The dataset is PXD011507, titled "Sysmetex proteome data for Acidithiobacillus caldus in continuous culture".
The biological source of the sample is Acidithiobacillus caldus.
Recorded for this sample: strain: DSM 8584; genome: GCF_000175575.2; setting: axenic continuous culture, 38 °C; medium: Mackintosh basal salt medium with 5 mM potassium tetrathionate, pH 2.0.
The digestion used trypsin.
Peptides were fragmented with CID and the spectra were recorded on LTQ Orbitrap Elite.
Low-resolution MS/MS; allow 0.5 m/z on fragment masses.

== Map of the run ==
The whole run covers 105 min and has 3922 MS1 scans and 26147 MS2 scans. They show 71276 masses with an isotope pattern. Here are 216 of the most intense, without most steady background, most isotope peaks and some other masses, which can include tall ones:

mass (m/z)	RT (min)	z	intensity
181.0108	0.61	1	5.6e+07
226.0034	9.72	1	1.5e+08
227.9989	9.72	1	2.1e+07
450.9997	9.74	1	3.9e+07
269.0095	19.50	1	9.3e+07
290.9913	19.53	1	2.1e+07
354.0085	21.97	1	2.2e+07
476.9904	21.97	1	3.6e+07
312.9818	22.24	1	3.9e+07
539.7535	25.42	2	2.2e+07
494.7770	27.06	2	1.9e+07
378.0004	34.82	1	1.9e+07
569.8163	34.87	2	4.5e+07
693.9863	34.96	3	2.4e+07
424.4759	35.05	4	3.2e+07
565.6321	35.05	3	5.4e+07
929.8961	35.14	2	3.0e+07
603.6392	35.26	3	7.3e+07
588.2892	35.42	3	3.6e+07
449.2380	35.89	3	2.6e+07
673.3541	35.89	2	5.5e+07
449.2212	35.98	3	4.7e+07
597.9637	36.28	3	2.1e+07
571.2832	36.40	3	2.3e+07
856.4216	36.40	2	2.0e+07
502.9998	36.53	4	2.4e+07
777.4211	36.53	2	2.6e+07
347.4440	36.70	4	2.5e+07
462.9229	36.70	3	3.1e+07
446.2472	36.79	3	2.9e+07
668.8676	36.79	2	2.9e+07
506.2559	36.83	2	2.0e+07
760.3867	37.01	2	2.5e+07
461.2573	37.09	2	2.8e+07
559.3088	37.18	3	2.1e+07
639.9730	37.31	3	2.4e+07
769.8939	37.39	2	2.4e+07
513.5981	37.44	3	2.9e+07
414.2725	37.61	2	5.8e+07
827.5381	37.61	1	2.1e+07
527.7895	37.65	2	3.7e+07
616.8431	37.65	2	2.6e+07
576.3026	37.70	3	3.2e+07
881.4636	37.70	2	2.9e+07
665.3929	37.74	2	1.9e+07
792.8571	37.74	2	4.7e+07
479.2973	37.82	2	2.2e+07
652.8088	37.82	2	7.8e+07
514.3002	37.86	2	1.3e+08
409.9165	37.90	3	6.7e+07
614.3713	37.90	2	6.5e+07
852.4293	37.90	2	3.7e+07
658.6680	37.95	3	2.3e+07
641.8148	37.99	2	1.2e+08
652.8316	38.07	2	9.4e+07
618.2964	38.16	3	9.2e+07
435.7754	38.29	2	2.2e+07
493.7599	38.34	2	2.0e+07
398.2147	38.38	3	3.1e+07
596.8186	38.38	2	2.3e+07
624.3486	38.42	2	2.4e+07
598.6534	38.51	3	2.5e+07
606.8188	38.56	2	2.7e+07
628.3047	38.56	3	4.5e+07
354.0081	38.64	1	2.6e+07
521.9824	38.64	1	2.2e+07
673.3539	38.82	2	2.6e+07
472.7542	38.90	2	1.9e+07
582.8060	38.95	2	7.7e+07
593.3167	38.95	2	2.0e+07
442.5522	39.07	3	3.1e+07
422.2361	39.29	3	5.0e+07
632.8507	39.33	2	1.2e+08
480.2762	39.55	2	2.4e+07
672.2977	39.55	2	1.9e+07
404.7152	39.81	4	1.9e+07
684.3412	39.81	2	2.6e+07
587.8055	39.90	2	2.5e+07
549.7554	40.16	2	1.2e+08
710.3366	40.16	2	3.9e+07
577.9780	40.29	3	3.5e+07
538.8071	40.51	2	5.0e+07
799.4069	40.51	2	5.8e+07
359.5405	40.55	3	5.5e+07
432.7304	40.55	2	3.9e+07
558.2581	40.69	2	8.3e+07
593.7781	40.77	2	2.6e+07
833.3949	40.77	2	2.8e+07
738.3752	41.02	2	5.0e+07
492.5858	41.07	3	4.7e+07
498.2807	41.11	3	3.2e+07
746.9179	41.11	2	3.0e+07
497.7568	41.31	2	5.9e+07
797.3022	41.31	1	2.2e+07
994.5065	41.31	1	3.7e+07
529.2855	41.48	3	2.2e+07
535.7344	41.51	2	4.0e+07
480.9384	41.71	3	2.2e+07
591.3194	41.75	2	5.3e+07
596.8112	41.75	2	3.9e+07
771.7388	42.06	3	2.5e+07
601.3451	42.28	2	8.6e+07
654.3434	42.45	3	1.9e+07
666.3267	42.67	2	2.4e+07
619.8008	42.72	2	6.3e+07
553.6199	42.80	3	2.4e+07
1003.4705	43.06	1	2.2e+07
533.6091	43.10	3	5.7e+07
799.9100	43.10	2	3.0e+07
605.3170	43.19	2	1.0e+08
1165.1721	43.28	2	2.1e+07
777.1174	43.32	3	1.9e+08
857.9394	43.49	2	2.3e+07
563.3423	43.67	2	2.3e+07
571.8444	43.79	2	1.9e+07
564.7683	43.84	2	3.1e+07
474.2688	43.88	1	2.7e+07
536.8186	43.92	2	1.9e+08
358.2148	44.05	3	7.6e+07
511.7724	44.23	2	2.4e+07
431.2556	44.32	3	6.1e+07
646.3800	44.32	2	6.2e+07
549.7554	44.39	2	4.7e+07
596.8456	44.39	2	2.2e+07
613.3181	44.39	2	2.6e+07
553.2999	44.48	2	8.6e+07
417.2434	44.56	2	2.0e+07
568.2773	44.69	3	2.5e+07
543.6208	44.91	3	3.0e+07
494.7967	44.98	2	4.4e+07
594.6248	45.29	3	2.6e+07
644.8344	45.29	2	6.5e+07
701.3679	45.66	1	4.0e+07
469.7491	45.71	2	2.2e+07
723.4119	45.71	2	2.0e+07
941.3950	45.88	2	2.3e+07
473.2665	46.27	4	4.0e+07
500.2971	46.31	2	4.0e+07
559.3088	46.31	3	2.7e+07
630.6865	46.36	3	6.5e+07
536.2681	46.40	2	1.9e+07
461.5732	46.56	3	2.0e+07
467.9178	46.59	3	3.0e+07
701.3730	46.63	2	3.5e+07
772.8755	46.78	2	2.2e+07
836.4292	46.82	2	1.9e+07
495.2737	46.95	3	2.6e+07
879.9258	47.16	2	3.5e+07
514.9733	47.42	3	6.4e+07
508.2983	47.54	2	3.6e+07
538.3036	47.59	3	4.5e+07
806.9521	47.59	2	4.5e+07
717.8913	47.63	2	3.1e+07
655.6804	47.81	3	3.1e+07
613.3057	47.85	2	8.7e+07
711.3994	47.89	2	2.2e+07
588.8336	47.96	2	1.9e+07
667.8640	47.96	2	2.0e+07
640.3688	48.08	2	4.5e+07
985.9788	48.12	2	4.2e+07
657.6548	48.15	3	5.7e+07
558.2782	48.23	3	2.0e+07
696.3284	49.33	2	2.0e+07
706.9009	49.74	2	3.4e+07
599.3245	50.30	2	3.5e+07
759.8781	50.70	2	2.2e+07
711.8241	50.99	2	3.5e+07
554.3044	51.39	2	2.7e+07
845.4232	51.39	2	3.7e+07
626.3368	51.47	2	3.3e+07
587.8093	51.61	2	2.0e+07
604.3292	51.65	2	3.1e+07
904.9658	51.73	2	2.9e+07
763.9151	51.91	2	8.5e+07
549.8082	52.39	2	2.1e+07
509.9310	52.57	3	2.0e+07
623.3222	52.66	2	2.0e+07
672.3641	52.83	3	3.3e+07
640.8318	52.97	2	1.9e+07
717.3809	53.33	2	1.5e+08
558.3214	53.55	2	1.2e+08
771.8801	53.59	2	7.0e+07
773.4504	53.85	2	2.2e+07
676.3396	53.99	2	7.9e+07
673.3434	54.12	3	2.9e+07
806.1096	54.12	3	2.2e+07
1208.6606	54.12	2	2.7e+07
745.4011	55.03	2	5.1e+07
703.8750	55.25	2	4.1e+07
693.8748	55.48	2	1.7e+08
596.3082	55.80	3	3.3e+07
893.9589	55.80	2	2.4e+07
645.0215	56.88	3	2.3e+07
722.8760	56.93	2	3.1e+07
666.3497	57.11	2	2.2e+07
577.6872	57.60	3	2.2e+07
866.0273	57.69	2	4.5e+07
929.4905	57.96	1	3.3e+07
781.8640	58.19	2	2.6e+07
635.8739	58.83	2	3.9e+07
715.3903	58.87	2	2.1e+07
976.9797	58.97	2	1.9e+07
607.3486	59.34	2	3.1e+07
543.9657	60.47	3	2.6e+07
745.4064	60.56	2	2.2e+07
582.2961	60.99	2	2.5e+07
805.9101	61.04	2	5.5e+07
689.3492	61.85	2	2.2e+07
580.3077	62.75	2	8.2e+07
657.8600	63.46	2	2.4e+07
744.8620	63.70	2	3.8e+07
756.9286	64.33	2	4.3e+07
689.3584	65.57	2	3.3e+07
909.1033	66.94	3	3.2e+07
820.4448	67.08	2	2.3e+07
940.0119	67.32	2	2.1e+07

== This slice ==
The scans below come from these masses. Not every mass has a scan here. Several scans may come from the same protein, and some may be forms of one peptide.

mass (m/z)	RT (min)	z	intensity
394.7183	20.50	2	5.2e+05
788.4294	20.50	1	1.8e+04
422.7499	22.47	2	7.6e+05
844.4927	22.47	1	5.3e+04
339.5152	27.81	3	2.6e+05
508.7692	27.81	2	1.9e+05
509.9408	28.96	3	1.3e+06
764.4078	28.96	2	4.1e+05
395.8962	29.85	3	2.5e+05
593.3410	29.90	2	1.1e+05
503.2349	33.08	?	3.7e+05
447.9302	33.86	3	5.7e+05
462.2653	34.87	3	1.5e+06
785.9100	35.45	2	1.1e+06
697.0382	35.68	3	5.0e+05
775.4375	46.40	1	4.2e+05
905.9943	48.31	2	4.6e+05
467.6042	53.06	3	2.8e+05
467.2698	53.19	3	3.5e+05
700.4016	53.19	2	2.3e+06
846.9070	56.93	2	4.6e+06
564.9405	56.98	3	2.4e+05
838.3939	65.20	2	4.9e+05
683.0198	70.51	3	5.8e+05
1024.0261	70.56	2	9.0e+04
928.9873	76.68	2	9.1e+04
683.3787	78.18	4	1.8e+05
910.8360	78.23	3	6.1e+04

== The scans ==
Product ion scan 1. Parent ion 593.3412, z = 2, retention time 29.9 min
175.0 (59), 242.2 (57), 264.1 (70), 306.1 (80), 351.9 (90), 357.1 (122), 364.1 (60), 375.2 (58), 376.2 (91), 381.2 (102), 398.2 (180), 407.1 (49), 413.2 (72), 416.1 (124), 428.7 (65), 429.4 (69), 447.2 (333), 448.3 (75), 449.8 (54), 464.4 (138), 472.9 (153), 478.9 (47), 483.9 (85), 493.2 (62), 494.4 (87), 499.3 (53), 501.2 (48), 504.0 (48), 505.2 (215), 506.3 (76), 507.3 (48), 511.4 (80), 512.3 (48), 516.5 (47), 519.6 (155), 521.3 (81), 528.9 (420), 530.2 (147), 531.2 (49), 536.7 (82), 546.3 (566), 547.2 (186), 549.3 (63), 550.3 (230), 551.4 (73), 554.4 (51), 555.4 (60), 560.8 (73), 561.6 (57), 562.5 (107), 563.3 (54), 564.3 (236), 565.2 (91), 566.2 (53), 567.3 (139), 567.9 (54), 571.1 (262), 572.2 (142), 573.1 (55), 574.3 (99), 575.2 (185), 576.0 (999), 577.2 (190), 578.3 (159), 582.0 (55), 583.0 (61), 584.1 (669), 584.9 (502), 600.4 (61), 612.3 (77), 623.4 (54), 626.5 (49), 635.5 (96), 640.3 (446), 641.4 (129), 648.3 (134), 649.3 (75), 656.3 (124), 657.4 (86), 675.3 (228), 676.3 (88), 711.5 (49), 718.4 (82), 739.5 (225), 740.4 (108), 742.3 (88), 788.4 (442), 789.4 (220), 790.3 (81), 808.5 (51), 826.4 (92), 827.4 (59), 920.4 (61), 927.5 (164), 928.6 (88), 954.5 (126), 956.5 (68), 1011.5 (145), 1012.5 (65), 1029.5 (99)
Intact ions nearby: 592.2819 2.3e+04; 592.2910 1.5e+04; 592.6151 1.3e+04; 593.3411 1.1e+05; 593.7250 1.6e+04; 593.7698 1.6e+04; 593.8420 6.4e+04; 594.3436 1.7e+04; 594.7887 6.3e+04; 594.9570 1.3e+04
Fragment ions: 175.0 is y1, 447.2 is y4, 546.3 is y5, 675.3 is y6, 788.4 is y7, 472.9 is y8++, 242.2 is b2, 398.2 is b3, 511.4 is b4, 640.3 is b5, 739.5 is b6, 826.4 is b7, 954.5 is b8, 1011.5 is b9, 927.5 is y8-NH3, 381.2 is b3-NH3, 493.2 is b4-H2O, 623.4 is b5-NH3, 808.5 is b7-H2O, 584.1 is prec-H2O++, 448.3 is y4 isotope, 547.2 is y5 isotope, 641.4 is b5 isotope, 676.3 is y6 isotope, 740.4 is b6 isotope, 789.4 is y7 isotope, 827.4 is b7 isotope, 928.6 is y8-NH3 isotope, 1012.5 is b9 isotope
Peptide matches:
  LQRLEVSQGR: 0.99
From: Elongation factor Ts (tsf, A0A1E7YJL2)

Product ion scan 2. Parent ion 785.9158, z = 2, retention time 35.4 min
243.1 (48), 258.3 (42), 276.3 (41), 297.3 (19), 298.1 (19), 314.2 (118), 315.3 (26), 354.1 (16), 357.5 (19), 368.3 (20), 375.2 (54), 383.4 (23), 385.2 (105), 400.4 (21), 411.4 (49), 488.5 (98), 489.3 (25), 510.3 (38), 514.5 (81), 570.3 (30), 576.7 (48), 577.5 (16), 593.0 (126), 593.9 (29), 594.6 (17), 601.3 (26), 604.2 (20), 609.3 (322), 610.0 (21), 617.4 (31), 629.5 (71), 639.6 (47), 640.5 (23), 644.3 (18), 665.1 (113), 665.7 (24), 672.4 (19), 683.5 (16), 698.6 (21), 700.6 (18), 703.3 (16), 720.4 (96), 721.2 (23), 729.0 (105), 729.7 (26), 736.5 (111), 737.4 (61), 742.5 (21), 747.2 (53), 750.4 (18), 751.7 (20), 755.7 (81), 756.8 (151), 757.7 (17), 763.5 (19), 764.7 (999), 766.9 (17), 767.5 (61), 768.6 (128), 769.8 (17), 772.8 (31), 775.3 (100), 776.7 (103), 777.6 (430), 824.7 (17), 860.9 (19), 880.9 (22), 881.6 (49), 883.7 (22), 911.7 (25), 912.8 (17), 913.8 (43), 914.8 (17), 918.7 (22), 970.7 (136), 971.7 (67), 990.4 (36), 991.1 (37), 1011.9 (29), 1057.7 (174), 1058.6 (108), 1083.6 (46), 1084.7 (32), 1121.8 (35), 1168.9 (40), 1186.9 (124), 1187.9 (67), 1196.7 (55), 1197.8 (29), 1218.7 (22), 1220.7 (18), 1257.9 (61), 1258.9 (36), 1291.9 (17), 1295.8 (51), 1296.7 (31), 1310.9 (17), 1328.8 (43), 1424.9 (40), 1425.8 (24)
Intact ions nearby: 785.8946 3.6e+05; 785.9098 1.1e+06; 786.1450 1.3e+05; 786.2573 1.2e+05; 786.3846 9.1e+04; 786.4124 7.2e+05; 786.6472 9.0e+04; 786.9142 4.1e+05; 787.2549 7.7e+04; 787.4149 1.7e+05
Fragment ions: 276.3 is y2, 375.2 is y3, 488.5 is y4, 617.4 is y5, 970.7 is y9, 1057.7 is y10, 1186.9 is y11, 629.5 is y12++, 1328.8 is y13, 665.1 is y13++, 729.0 is y14++, 243.1 is b2, 314.2 is b3, 385.2 is b4, 514.5 is b5, 601.3 is b6, 883.7 is b9, 1083.6 is b11, 1196.7 is b12, 1295.8 is b13, 1424.9 is b14, 258.3 is y2-H2O, 767.5 is y7-H2O, 368.3 is b4-NH3, 768.6 is b8-H2O or y7-NH3, 776.7 is prec-H2O++, 971.7 is y9 isotope, 1058.6 is y10 isotope, 1084.7 is b11 isotope, 1187.9 is y11 isotope, 1197.8 is b12 isotope, 1296.7 is b13 isotope, 1425.8 is b14 isotope
Peptide matches:
  (+43.01)-AQAAESGKPAEIVEK: 0.85
  something else: 0.15
From: Elongation factor Ts (tsf, A0A1E7YJL2)

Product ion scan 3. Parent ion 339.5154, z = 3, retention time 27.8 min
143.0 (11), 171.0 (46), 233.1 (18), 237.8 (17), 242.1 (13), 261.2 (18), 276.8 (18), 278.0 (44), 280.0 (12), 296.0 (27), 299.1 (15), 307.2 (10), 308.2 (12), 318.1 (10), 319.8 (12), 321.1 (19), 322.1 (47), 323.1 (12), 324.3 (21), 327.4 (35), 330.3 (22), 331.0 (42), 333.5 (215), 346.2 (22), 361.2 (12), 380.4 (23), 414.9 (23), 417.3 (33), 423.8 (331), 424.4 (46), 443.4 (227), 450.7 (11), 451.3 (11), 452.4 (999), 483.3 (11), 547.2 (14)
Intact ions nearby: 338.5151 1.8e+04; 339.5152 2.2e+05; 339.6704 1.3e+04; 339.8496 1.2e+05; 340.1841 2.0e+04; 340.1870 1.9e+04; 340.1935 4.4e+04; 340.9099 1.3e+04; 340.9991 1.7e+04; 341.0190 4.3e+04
Fragment ions: 346.2 is y3, 380.4 is y6++, 423.8 is y7++, 452.4 is y8++, 171.0 is b2, 443.4 is y8-H2O++, 327.4 is b6-H2O++, 333.5 is prec-H2O+++
Peptide matches:
  LGSYLHGNR: 0.99
From: Elongation factor Ts (tsf, A0A1E7YJL2)

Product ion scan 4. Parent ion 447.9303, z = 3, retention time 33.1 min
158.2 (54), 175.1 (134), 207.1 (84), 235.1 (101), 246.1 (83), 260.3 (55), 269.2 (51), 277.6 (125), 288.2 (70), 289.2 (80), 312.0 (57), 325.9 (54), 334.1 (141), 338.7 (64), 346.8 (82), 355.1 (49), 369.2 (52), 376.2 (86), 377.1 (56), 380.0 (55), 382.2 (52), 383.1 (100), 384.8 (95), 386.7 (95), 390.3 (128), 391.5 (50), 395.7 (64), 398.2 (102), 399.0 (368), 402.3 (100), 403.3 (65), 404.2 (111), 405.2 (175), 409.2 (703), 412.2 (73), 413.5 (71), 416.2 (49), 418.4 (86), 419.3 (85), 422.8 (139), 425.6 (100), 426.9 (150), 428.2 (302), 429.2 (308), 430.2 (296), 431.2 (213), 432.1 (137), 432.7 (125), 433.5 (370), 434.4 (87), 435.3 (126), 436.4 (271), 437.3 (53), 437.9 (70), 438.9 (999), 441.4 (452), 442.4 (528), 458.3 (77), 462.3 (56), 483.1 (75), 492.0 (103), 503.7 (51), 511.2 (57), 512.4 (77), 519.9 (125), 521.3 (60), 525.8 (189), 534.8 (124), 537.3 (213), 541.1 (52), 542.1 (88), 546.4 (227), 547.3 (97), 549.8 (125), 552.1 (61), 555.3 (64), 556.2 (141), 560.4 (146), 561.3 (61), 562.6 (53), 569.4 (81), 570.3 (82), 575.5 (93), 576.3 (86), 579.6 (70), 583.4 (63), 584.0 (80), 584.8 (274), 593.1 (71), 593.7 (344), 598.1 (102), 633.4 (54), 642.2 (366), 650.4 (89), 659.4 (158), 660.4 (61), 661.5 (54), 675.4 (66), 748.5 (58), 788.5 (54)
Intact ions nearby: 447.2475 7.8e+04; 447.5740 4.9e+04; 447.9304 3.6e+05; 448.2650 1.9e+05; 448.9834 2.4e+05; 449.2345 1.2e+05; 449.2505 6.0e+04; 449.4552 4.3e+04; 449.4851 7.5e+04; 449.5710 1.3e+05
Compared with scan 1, the neutral mass is about 156.10 Da heavier. The peaks in common include that scan's y1, y5, y6 and y7. Moved by the same mass: scan 1's b2 to 398.2 (b3 here).
Fragment ions: 175.1 is y1, 546.4 is y5, 675.4 is y6, 788.5 is y7, 593.7 is y10++, 398.2 is b3, 399.0 is b6++, 492.0 is b8++, 537.3 is y9++ or b4-NH3, 442.4 is prec-H2O+++, 547.3 is y5 isotope
Peptide matches:
  RLQRLEVSQGR: 0.99
From: Elongation factor Ts (tsf, A0A1E7YJL2)

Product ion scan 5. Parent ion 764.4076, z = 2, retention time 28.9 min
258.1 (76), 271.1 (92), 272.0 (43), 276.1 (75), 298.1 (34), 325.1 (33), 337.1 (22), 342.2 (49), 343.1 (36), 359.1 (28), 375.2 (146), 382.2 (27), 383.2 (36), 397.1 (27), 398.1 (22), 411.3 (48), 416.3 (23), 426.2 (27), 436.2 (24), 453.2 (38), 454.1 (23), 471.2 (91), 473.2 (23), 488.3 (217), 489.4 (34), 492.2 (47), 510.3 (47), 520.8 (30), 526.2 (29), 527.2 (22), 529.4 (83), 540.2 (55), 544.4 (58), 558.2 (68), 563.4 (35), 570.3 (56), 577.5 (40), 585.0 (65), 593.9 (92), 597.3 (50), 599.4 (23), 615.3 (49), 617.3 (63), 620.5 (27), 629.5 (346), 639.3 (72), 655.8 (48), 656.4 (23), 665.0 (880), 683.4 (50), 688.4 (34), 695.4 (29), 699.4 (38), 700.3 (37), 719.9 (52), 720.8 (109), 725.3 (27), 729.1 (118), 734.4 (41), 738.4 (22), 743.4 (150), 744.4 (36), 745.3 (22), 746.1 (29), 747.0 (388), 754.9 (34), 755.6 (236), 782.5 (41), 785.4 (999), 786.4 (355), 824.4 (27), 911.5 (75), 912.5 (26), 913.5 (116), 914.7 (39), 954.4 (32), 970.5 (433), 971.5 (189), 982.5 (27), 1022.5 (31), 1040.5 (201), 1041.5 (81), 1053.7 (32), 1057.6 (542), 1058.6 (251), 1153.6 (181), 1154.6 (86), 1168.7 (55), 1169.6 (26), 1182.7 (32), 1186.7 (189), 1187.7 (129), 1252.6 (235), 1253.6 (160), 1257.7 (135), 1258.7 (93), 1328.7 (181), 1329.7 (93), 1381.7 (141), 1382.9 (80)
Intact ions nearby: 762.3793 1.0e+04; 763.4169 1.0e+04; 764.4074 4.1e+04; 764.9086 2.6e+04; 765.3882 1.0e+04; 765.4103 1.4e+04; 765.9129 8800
Against scan 2, this peptide measures about 43.02 Da lighter. Shared peaks include scan 2's y5, y9, y10, y11, y12++, y13, y13++ and y14++. Shifted by that mass: that scan's b3 to 271.1, b4 to 342.2, b5 to 471.2, b6 to 558.2, b11 to 1040.5.
Fragment ions: 276.1 is y2, 375.2 is y3, 488.3 is y4, 617.3 is y5, 688.4 is y6, 785.4 is y7, 913.5 is y8, 970.5 is y9, 1057.6 is y10, 529.4 is y10++, 1186.7 is y11, 593.9 is y11++, 1257.7 is y12, 629.5 is y12++, 1328.7 is y13, 665.0 is y13++, 729.1 is y14++, 271.1 is b3, 342.2 is b4, 471.2 is b5, 558.2 is b6, 615.3 is b7, 743.4 is b8, 911.5 is b10, 1040.5 is b11, 1153.6 is b12, 1252.6 is b13, 1381.7 is b14, 1168.7 is y11-H2O, 325.1 is b4-NH3, 453.2 is b5-H2O, 540.2 is b6-H2O, 597.3 is b7-H2O, 725.3 is b8-H2O, 1022.5 is b11-H2O, 755.6 is prec-H2O++, 489.4 is y4 isotope, 744.4 is b8 isotope, 786.4 is y7 isotope, 912.5 is b10 isotope, 914.7 is y8 isotope, 971.5 is y9 isotope, 1041.5 is b11 isotope, 1058.6 is y10 isotope, 1154.6 is b12 isotope, 1187.7 is y11 isotope, 1253.6 is b13 isotope, 1258.7 is y12 isotope, 1329.7 is y13 isotope, 1382.9 is b14 isotope
Peptide matches:
  AQAAESGKPAEIVEK: 0.99
From: Elongation factor Ts (tsf, A0A1E7YJL2)

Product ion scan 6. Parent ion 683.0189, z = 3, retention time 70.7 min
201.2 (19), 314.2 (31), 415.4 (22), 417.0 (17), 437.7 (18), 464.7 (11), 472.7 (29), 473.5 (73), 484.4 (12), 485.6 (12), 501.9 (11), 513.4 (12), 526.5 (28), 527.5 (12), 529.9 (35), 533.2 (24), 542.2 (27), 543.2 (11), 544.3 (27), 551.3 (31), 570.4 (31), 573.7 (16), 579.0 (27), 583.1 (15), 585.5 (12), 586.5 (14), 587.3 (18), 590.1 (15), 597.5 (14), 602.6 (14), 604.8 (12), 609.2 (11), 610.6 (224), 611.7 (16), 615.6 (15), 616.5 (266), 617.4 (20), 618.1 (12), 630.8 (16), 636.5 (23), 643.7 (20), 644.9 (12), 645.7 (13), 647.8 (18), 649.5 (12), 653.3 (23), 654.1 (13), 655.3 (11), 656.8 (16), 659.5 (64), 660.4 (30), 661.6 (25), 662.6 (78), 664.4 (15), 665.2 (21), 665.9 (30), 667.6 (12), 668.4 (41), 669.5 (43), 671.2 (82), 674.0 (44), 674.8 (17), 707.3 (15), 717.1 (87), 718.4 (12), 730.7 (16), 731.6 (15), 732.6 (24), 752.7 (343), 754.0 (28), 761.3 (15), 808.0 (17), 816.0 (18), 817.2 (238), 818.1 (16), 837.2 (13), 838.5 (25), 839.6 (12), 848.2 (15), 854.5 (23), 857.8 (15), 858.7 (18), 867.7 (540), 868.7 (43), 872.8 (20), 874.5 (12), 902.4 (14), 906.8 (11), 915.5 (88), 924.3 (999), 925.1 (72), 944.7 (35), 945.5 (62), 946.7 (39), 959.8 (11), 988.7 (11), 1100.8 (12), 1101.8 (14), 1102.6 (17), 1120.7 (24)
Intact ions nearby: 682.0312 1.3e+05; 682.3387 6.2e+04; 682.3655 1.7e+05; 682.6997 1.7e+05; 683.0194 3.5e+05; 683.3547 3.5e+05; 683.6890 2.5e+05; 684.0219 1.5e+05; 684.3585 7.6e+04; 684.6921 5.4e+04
Fragment ions: 659.5 is y12++, 717.1 is y13++, 752.7 is y14++, 817.2 is y15++, 867.7 is y16++, 924.3 is y17++, 616.5 is y17+++, 314.2 is b3, 544.3 is b5, 610.6 is y17-H2O+++
Peptide matches:
  TVLTEADGDMEAAVDLLRK: 0.90
From: Elongation factor Ts (tsf, A0A1E7YJL2)

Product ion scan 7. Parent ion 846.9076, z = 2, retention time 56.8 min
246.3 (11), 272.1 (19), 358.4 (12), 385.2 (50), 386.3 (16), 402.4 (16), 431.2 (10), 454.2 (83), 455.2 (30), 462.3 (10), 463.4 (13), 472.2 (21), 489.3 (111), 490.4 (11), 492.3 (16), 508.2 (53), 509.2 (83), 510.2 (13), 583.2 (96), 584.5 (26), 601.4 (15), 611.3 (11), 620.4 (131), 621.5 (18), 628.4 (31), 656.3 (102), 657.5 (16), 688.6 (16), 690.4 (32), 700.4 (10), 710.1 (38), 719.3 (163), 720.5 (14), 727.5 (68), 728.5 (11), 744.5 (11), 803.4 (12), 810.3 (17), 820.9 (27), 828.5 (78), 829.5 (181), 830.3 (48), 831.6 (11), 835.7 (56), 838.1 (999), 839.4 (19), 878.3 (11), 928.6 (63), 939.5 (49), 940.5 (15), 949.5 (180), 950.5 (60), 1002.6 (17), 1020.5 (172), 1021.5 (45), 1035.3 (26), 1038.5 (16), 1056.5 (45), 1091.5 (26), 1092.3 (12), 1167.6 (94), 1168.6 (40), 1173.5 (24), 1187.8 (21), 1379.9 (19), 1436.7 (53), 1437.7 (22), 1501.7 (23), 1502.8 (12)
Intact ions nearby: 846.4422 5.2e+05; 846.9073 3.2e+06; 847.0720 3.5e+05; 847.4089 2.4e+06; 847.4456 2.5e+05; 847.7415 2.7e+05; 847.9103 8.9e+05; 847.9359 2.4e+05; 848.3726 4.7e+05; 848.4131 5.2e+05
Fragment ions: 489.3 is y4, 620.4 is y5, 719.3 is y6, 949.5 is y8, 1020.5 is y9, 1167.6 is y10, 690.4 is y12++, 1436.7 is y13, 385.2 is y3-NH3, 472.2 is y4-NH3, 508.2 is b5-H2O, 509.2 is b5-NH3, 656.3 is b6-NH3, 1056.5 is b10-NH3, 1501.7 is b14-NH3, 838.1 is prec-H2O++, 386.3 is y3-NH3 isotope, 490.4 is y4 isotope, 510.2 is b5-NH3 isotope, 621.5 is y5 isotope, 657.5 is b6-NH3 isotope, 950.5 is y8 isotope, 1021.5 is y9 isotope, 1168.6 is y10 isotope, 1437.7 is y13 isotope, 1502.8 is b14-NH3 isotope
Peptide matches:
  QQGPDFATEVMSQVR: 0.99
From: Elongation factor Ts (tsf, A0A1E7YJL2)

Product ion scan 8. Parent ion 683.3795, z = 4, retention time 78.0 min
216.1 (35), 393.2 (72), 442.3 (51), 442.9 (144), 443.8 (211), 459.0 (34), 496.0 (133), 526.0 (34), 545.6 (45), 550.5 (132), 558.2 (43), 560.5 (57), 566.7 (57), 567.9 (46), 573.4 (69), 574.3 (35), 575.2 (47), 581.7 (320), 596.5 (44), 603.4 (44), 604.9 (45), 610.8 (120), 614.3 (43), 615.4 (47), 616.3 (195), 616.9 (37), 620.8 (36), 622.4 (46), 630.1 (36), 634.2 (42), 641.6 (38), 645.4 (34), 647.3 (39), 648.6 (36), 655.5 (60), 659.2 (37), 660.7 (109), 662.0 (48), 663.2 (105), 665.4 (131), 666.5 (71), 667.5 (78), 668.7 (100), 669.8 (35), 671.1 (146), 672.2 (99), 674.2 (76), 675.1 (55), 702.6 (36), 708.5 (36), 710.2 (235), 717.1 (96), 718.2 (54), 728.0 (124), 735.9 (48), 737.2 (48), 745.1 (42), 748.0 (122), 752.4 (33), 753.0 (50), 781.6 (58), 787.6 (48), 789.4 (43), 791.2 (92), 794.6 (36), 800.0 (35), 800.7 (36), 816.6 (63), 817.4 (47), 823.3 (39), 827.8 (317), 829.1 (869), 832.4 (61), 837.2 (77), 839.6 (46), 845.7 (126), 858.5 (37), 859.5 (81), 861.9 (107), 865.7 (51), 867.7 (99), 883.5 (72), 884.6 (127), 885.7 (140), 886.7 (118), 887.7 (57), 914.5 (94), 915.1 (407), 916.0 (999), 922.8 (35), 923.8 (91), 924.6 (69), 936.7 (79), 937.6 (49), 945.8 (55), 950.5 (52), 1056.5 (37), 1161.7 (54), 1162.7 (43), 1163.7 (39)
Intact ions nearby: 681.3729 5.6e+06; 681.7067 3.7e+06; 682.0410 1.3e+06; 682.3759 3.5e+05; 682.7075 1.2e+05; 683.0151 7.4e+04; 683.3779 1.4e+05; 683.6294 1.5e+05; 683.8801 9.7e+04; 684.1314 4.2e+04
Fragment ions: 550.5 is y10++, 710.2 is y20+++, 748.0 is y21+++, 791.2 is y22+++, 829.1 is y23+++, 861.9 is y24+++, 603.4 is b5, 674.2 is b6, 787.6 is b7, 885.7 is y16-H2O++
Peptide matches:
  FVNEIALVGQAFVKDPDRSVGDLLK: 0.95
From: Elongation factor Ts (tsf, A0A1E7YJL2)

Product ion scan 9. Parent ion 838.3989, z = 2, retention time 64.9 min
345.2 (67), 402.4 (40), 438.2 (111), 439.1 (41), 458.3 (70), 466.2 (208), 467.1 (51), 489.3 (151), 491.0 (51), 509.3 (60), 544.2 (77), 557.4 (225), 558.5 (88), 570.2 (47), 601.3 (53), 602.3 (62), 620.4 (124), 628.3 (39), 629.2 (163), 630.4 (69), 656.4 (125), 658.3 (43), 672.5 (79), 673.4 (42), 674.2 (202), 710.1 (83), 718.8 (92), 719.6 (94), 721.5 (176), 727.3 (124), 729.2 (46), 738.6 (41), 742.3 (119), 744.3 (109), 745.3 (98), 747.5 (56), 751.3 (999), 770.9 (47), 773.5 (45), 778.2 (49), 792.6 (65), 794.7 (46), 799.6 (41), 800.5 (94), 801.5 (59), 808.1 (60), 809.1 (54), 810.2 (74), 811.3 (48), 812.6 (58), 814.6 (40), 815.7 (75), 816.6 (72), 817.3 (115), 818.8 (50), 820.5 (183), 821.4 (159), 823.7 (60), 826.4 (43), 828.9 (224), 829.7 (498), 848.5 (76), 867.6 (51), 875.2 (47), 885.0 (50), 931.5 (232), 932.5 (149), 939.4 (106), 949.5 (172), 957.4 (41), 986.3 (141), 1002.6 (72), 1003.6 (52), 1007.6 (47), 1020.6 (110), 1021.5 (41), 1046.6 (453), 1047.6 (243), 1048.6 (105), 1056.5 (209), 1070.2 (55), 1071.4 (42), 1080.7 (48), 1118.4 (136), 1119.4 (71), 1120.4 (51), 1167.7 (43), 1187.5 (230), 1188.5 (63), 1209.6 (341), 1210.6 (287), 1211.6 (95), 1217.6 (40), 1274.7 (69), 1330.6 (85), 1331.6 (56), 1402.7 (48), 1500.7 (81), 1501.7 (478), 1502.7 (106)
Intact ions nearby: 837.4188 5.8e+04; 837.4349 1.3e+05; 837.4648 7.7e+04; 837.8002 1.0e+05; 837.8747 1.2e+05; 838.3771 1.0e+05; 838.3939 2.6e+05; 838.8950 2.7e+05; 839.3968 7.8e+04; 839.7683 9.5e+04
Relative to scan 7, the neutral mass is about 17.02 Da lighter. Shared peaks include that scan's y4, y5, y8, y9 and y10.
Fragment ions: 402.4 is y3, 489.3 is y4, 620.4 is y5, 848.5 is y7, 949.5 is y8, 1020.6 is y9, 1167.7 is y10, 718.8 is y13++, 509.3 is b5, 656.4 is b6, 727.3 is b7, 957.4 is b9, 1056.5 is b10, 1187.5 is b11, 1274.7 is b12, 1402.7 is b13, 1501.7 is b14, 602.3 is y5-H2O, 931.5 is y8-H2O, 939.4 is b9-H2O, 628.3 is a6, 829.7 is prec-H2O++, 932.5 is y8-H2O isotope, 1021.5 is y9 isotope, 1188.5 is b11 isotope, 1502.7 is b14 isotope
Peptide matches:
  (-17.03)-QQGPDFATEVMSQVR: 0.90
From: Elongation factor Ts (tsf, A0A1E7YJL2)

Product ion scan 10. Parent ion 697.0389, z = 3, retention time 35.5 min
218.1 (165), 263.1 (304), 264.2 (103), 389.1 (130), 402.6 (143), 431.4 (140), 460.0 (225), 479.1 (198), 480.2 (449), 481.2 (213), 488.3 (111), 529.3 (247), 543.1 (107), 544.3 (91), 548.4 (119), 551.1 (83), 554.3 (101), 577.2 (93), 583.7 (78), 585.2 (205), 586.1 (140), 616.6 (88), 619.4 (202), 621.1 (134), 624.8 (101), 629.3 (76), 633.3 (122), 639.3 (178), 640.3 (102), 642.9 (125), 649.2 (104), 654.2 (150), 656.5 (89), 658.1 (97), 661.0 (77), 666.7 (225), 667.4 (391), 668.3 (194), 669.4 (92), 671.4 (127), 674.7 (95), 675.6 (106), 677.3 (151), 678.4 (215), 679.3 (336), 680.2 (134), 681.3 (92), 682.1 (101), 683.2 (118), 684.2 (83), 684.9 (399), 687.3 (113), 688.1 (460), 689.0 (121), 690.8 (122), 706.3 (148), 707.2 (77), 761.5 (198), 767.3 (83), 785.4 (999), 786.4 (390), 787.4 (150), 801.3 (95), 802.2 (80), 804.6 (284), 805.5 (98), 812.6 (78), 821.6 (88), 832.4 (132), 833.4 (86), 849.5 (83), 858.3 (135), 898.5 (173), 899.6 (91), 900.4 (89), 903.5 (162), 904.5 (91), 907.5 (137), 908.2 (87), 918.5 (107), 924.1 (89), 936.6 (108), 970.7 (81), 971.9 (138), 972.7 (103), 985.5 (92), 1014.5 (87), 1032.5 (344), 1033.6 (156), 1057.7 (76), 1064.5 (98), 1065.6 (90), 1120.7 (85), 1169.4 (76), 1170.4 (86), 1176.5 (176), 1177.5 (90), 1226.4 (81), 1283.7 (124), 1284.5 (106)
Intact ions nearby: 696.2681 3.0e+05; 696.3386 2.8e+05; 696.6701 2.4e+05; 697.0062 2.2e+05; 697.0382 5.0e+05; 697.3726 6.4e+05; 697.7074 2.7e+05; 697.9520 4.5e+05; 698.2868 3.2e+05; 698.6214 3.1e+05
Against scan 5, this peptide measures about 561.29 Da heavier. Shared peaks include that scan's y4, y6, y7, y10, y10++ and y12++. Moved by the same mass: that scan's b3 to 832.4 (b7 here), b4 to 903.5 (b8 here), b5 to 1032.5 (b9 here), b7 to 1176.5 (b11 here).
Fragment ions: 488.3 is y4, 688.1 is y6, 785.4 is y7, 1057.7 is y10, 529.3 is y10++, 629.3 is y12++, 924.1 is y17++, 633.3 is b5, 761.5 is b6, 832.4 is b7, 903.5 is b8, 1032.5 is b9, 1176.5 is b11, 801.3 is b15++, 907.5 is b17++, 689.0 is y6 isotope, 786.4 is y7 isotope, 833.4 is b7 isotope, 904.5 is b8 isotope, 1033.6 is b9 isotope, 1177.5 is b11 isotope
Peptide matches:
  EIYRAQAAESGKPAEIVEK: 0.99
From: Elongation factor Ts (tsf, A0A1E7YJL2)

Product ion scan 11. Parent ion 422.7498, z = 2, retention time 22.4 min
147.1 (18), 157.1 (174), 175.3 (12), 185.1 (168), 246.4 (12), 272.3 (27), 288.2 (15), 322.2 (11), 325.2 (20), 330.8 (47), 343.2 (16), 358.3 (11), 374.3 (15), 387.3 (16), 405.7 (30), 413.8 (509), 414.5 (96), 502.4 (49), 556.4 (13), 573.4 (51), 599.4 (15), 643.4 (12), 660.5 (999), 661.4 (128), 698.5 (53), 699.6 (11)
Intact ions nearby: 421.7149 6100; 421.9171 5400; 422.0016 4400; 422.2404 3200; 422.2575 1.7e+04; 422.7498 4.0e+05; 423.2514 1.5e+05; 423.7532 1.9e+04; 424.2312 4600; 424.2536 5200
Fragment ions: 374.3 is y3, 502.4 is y4, 573.4 is y5, 660.5 is y6, 330.8 is y6++, 185.1 is b2, 272.3 is b3, 599.4 is b6, 698.5 is b7, 325.2 is b4-H2O, 157.1 is a2, 413.8 is prec-H2O++, 661.4 is y6 isotope, 699.6 is b7 isotope
Peptide matches:
  AISAQQVK: 0.99
From: Elongation factor Ts (tsf, A0A1E7YJL2)

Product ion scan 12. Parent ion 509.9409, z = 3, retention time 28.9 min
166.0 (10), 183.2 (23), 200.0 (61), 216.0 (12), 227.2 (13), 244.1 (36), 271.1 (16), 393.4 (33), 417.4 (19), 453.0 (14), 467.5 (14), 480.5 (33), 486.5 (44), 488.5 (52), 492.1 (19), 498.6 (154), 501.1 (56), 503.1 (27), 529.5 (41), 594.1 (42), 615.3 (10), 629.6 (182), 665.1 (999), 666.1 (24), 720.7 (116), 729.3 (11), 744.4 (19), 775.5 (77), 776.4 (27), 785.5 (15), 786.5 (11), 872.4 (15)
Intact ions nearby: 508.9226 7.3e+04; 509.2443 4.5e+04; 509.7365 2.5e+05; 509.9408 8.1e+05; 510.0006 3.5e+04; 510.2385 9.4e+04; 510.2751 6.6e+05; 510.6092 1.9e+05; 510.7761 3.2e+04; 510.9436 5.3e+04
The same neutral mass as scan 5, at another charge and at about the same time. Shared peaks include that scan's b7, y4, y7, y10++, y11++, y12++ and y13++.
Fragment ions: 488.5 is y4, 785.5 is y7, 393.4 is y7++, 529.5 is y10++, 594.1 is y11++, 629.6 is y12++, 665.1 is y13++, 200.0 is b2, 615.3 is b7, 720.7 is y14-NH3++, 183.2 is b2-NH3
Peptide matches:
  AQAAESGKPAEIVEK: 0.99
From: Elongation factor Ts (tsf, A0A1E7YJL2)

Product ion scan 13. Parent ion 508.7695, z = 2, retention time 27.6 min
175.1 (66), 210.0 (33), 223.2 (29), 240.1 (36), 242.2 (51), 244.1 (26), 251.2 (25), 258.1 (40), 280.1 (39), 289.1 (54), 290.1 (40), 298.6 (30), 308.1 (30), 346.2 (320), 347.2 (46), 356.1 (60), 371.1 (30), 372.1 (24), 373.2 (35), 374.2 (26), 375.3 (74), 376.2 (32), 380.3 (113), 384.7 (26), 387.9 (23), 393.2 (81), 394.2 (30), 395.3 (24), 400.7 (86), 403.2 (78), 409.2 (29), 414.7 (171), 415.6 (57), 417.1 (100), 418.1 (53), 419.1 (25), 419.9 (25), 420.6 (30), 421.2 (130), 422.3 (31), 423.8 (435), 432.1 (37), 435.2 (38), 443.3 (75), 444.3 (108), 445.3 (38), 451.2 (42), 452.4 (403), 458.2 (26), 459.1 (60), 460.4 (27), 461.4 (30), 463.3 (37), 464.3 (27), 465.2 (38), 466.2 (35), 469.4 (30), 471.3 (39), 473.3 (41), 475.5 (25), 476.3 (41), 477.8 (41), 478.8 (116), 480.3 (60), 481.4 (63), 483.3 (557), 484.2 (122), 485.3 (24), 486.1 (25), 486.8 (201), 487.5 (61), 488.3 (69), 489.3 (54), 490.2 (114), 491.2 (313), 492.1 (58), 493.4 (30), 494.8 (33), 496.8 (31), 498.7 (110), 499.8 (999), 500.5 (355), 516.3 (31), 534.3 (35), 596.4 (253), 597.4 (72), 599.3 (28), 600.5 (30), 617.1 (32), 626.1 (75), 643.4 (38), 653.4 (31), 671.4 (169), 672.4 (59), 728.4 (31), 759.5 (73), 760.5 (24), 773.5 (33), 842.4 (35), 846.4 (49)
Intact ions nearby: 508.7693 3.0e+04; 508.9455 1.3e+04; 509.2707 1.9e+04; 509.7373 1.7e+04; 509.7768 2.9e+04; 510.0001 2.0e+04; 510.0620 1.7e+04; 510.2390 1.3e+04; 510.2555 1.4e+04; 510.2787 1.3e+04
Same neutral mass as scan 3, in a different charge state and at about the same time. Shared peaks include scan 3's y3, y6++, y7++ and y8++.
Fragment ions: 175.1 is y1, 289.1 is y2, 346.2 is y3, 483.3 is y4, 596.4 is y5, 759.5 is y6, 380.3 is y6++, 846.4 is y7, 423.8 is y7++, 452.4 is y8++, 258.1 is b3, 421.2 is b4, 534.3 is b5, 671.4 is b6, 728.4 is b7, 842.4 is b8, 414.7 is y7-H2O++, 403.2 is b4-H2O, 516.3 is b5-H2O, 653.4 is b6-H2O, 393.2 is a4, 499.8 is prec-H2O++, 422.3 is b4 isotope, 484.2 is y4 isotope, 597.4 is y5 isotope, 672.4 is b6 isotope, 760.5 is y6 isotope
Peptide matches:
  LGSYLHGNR: 0.99
From: Elongation factor Ts (tsf, A0A1E7YJL2)

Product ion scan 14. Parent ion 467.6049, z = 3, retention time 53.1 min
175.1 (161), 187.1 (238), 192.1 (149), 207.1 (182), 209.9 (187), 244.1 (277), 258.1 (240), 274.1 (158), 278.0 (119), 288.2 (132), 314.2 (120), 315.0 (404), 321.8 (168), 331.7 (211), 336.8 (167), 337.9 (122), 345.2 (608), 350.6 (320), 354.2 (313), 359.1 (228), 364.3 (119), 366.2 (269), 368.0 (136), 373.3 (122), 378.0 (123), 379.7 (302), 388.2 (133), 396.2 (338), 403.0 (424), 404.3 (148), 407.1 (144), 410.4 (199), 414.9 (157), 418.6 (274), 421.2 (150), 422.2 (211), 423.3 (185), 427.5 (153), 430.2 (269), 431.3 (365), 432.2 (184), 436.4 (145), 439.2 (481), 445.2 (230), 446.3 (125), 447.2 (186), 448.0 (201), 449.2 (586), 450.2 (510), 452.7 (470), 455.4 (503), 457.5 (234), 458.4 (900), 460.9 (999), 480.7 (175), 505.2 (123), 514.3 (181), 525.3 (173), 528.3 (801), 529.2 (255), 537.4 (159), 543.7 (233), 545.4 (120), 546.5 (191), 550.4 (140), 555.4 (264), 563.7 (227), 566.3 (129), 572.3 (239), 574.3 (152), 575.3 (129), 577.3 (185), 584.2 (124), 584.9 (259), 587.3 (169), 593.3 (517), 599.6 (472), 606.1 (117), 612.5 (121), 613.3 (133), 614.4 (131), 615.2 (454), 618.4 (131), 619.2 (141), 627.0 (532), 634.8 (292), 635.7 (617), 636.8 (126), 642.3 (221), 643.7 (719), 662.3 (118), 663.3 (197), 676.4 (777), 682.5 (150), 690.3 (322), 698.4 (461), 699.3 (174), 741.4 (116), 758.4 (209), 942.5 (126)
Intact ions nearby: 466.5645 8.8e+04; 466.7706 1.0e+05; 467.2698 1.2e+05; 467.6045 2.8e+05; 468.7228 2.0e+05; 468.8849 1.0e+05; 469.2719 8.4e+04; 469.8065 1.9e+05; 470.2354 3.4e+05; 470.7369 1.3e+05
Fragment ions: 175.1 is y1, 274.1 is y2, 345.2 is y3, 458.4 is y4, 572.3 is y5, 758.4 is y7, 379.7 is y7++, 436.4 is y8++, 543.7 is y10++, 593.3 is y11++, 314.2 is b3, 642.3 is b6, 321.8 is b6++, 350.6 is b7++, 414.9 is b8++, 942.5 is b9, 528.3 is b10++, 613.3 is b12++
Peptide matches:
  TLVSQLGENIAVR with an M+1 precursor: 0.99
From: Elongation factor Ts (tsf, A0A1E7YJL2)

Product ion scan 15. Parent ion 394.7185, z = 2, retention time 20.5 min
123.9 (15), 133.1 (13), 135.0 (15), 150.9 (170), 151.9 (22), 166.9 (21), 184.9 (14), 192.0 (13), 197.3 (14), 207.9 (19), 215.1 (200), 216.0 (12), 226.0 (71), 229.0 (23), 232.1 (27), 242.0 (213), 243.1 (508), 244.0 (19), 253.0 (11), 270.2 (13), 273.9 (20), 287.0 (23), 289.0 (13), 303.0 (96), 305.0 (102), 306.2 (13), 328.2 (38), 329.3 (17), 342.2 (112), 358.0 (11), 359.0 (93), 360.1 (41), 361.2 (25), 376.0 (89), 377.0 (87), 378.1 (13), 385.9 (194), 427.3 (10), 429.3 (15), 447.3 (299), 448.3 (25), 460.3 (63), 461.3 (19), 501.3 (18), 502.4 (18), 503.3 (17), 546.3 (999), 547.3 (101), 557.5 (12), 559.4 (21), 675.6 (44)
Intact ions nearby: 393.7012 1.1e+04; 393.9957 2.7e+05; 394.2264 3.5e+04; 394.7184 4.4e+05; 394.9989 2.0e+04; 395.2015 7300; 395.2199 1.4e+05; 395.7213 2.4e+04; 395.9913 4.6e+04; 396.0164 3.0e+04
Relative to scan 1, the neutral mass is about 397.25 Da lighter. The peaks in common include scan 1's y4, y5 and y6. Shifted by that mass, divided by the ion's charge: that scan's b5 to 243.1 (b2 here), b6 to 342.2 (b3 here), y8++ to 273.9 (y5++ here).
Fragment ions: 232.1 is y2, 447.3 is y4, 546.3 is y5, 273.9 is y5++, 675.6 is y6, 243.1 is b2, 342.2 is b3, 215.1 is a2 or y2-NH3, 385.9 is prec-H2O++, 448.3 is y4 isotope, 547.3 is y5 isotope
Peptide matches:
  LEVSQGR: 0.99
From: Elongation factor Ts (tsf, A0A1E7YJL2)

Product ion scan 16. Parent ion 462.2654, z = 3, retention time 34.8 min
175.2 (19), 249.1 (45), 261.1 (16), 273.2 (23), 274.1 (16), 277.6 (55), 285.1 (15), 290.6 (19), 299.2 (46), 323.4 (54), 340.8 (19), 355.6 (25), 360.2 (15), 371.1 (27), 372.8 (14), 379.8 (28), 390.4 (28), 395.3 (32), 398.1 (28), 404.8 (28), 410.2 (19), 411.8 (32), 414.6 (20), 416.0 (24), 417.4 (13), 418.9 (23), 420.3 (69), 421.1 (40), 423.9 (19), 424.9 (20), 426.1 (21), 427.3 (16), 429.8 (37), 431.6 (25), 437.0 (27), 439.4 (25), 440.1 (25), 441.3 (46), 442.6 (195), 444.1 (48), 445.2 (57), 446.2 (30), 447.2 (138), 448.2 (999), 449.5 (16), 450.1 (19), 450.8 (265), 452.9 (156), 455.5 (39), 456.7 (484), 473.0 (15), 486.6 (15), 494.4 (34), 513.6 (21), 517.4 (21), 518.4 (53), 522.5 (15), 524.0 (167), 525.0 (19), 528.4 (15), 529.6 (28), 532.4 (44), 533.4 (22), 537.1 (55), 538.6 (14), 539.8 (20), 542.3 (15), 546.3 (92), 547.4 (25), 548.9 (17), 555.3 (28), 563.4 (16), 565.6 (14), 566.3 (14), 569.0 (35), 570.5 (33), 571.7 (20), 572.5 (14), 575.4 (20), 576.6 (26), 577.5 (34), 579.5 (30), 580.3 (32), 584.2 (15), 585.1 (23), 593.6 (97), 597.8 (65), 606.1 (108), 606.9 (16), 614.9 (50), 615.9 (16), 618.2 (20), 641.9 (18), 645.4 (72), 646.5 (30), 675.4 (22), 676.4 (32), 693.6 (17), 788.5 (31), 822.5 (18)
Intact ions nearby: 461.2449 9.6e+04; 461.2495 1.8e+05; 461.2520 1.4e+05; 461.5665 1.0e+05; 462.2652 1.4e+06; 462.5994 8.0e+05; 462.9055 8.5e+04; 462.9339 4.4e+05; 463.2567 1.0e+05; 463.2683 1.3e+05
Against scan 4, this peptide measures about 43.01 Da heavier. Recurring here: scan 4's y5, y6, y7 and y10++. Moved by the same mass: that scan's b3 to 441.3.
Fragment ions: 447.2 is y4, 546.3 is y5, 675.4 is y6, 788.5 is y7, 593.6 is y10++, 441.3 is b3, 606.1 is b10++, 456.7 is prec-H2O+++, 547.4 is y5 isotope
Peptide matches:
  (+43.01)-RLQRLEVSQGR: 0.80
  something else: 0.20
From: Elongation factor Ts (tsf, A0A1E7YJL2), if the peptide is right

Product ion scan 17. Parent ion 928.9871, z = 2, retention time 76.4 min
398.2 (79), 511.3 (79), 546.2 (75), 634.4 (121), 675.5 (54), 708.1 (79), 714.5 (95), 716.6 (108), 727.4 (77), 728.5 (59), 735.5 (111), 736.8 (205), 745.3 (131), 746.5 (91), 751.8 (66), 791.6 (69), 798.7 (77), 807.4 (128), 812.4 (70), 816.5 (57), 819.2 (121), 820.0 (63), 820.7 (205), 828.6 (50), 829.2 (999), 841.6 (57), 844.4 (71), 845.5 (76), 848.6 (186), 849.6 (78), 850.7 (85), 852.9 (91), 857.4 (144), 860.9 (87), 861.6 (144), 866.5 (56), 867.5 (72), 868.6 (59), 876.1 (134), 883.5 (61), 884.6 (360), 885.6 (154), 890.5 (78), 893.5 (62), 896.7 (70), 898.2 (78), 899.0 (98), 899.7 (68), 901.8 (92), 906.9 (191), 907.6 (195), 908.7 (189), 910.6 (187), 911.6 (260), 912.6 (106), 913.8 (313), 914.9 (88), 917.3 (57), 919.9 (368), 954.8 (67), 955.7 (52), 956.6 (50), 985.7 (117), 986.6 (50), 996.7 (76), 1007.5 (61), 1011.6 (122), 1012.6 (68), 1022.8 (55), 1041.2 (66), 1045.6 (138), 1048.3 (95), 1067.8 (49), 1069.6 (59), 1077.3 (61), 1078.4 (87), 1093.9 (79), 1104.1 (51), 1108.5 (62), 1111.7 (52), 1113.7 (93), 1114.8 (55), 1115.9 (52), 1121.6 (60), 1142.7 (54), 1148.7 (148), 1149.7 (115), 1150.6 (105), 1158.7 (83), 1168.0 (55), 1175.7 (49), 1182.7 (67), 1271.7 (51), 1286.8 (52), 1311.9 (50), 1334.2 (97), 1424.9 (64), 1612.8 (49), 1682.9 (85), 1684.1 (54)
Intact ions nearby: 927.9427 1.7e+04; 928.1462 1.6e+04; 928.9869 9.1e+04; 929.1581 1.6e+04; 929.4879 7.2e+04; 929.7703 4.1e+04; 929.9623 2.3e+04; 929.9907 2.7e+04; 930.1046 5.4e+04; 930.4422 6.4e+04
Fragment ions: 546.2 is y4, 675.5 is y5, 861.6 is y7, 1045.6 is y9, 1158.7 is y10, 1286.8 is y11, 812.4 is b8, 996.7 is b10, 1111.7 is b11, 1182.7 is b12, 1424.9 is b14, 1682.9 is b16, 907.6 is b9-H2O, 919.9 is prec-H2O++, 1684.1 is b16 isotope
Peptide matches:
  GLTEVAQLLADAELEER: 0.99
From: Elongation factor Ts (tsf, A0A1E7YJL2)

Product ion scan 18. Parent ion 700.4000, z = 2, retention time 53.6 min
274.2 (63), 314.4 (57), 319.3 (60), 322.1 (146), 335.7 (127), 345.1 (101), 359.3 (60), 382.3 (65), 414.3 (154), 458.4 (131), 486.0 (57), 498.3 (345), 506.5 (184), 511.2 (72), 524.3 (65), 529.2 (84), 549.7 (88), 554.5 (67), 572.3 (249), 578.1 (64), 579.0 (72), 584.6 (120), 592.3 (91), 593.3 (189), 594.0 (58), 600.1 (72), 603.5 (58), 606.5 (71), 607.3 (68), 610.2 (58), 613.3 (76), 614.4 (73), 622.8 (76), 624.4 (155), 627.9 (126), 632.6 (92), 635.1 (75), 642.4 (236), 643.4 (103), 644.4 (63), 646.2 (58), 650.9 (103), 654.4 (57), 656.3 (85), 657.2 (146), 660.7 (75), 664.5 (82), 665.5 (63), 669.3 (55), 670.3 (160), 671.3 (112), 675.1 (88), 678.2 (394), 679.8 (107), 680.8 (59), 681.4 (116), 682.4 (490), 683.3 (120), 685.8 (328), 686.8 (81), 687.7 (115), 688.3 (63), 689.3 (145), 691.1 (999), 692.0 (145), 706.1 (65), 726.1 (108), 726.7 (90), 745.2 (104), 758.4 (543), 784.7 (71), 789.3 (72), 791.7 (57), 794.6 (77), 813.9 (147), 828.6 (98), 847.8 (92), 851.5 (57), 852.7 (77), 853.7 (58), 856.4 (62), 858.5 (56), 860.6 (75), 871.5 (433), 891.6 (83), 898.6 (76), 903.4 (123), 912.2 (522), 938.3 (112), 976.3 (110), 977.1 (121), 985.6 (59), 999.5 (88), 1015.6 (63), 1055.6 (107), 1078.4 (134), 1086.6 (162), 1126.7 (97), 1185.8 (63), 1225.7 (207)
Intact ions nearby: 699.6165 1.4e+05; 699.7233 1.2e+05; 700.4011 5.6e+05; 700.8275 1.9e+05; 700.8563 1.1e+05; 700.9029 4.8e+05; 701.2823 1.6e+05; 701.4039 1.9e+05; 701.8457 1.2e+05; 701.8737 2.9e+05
Fragment ions: 274.2 is y2, 345.1 is y3, 458.4 is y4, 572.3 is y5, 758.4 is y7, 871.5 is y8, 999.5 is y9, 1086.6 is y10, 593.3 is y11++, 529.2 is b5, 642.4 is b6, 828.6 is b8, 1055.6 is b10, 1126.7 is b11, 1225.7 is b12, 511.2 is b5-H2O, 624.4 is b6-H2O, 681.4 is b7-H2O, 682.4 is b7-NH3, 691.1 is prec-H2O++, 643.4 is b6 isotope
Peptide matches:
  TLVSQLGENIAVR: 0.99
From: Elongation factor Ts (tsf, A0A1E7YJL2)

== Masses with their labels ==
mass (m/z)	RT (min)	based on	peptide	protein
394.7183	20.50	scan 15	LEVSQGR	tsf
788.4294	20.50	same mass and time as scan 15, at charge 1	LEVSQGR	tsf
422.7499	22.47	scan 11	AISAQQVK	tsf
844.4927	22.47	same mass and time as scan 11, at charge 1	AISAQQVK	tsf
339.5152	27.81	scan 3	LGSYLHGNR	tsf
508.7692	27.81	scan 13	LGSYLHGNR	tsf
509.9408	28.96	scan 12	AQAAESGKPAEIVEK	tsf
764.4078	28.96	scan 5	AQAAESGKPAEIVEK	tsf
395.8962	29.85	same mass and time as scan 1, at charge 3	LQRLEVSQGR	tsf
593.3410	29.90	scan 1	LQRLEVSQGR	tsf
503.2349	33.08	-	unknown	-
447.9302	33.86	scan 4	RLQRLEVSQGR	tsf
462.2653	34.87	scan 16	(+43.01)-RLQRLEVSQGR (uncertain)	tsf, if the peptide is right
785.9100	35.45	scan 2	(+43.01)-AQAAESGKPAEIVEK	tsf
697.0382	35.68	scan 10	EIYRAQAAESGKPAEIVEK	tsf
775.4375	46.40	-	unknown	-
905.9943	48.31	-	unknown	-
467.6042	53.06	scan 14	TLVSQLGENIAVR with an M+1 precursor	tsf
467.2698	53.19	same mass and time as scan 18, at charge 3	TLVSQLGENIAVR	tsf
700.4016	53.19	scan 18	TLVSQLGENIAVR	tsf
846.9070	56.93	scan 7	QQGPDFATEVMSQVR	tsf
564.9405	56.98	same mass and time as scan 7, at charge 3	QQGPDFATEVMSQVR	tsf
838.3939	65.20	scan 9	(-17.03)-QQGPDFATEVMSQVR	tsf
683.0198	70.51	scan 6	TVLTEADGDMEAAVDLLRK	tsf
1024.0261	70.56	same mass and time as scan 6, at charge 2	TVLTEADGDMEAAVDLLRK	tsf
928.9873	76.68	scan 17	GLTEVAQLLADAELEER	tsf
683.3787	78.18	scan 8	FVNEIALVGQAFVKDPDRSVGDLLK	tsf
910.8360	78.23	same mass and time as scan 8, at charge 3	FVNEIALVGQAFVKDPDRSVGDLLK	tsf

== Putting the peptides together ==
- Scans 1, 2, 3, 4, 5, 6, 7, 8, 9, 10, 11, 12, 13, 14, 15, 17 and 18: 12 peptides of Elongation factor Ts (tsf, A0A1E7YJL2). These scans cover residues 2-9, 24-42, 105-121, 124-156, 203-221, 230-254 and 276-290 of its 292 residues. Scan 16 may belong here too.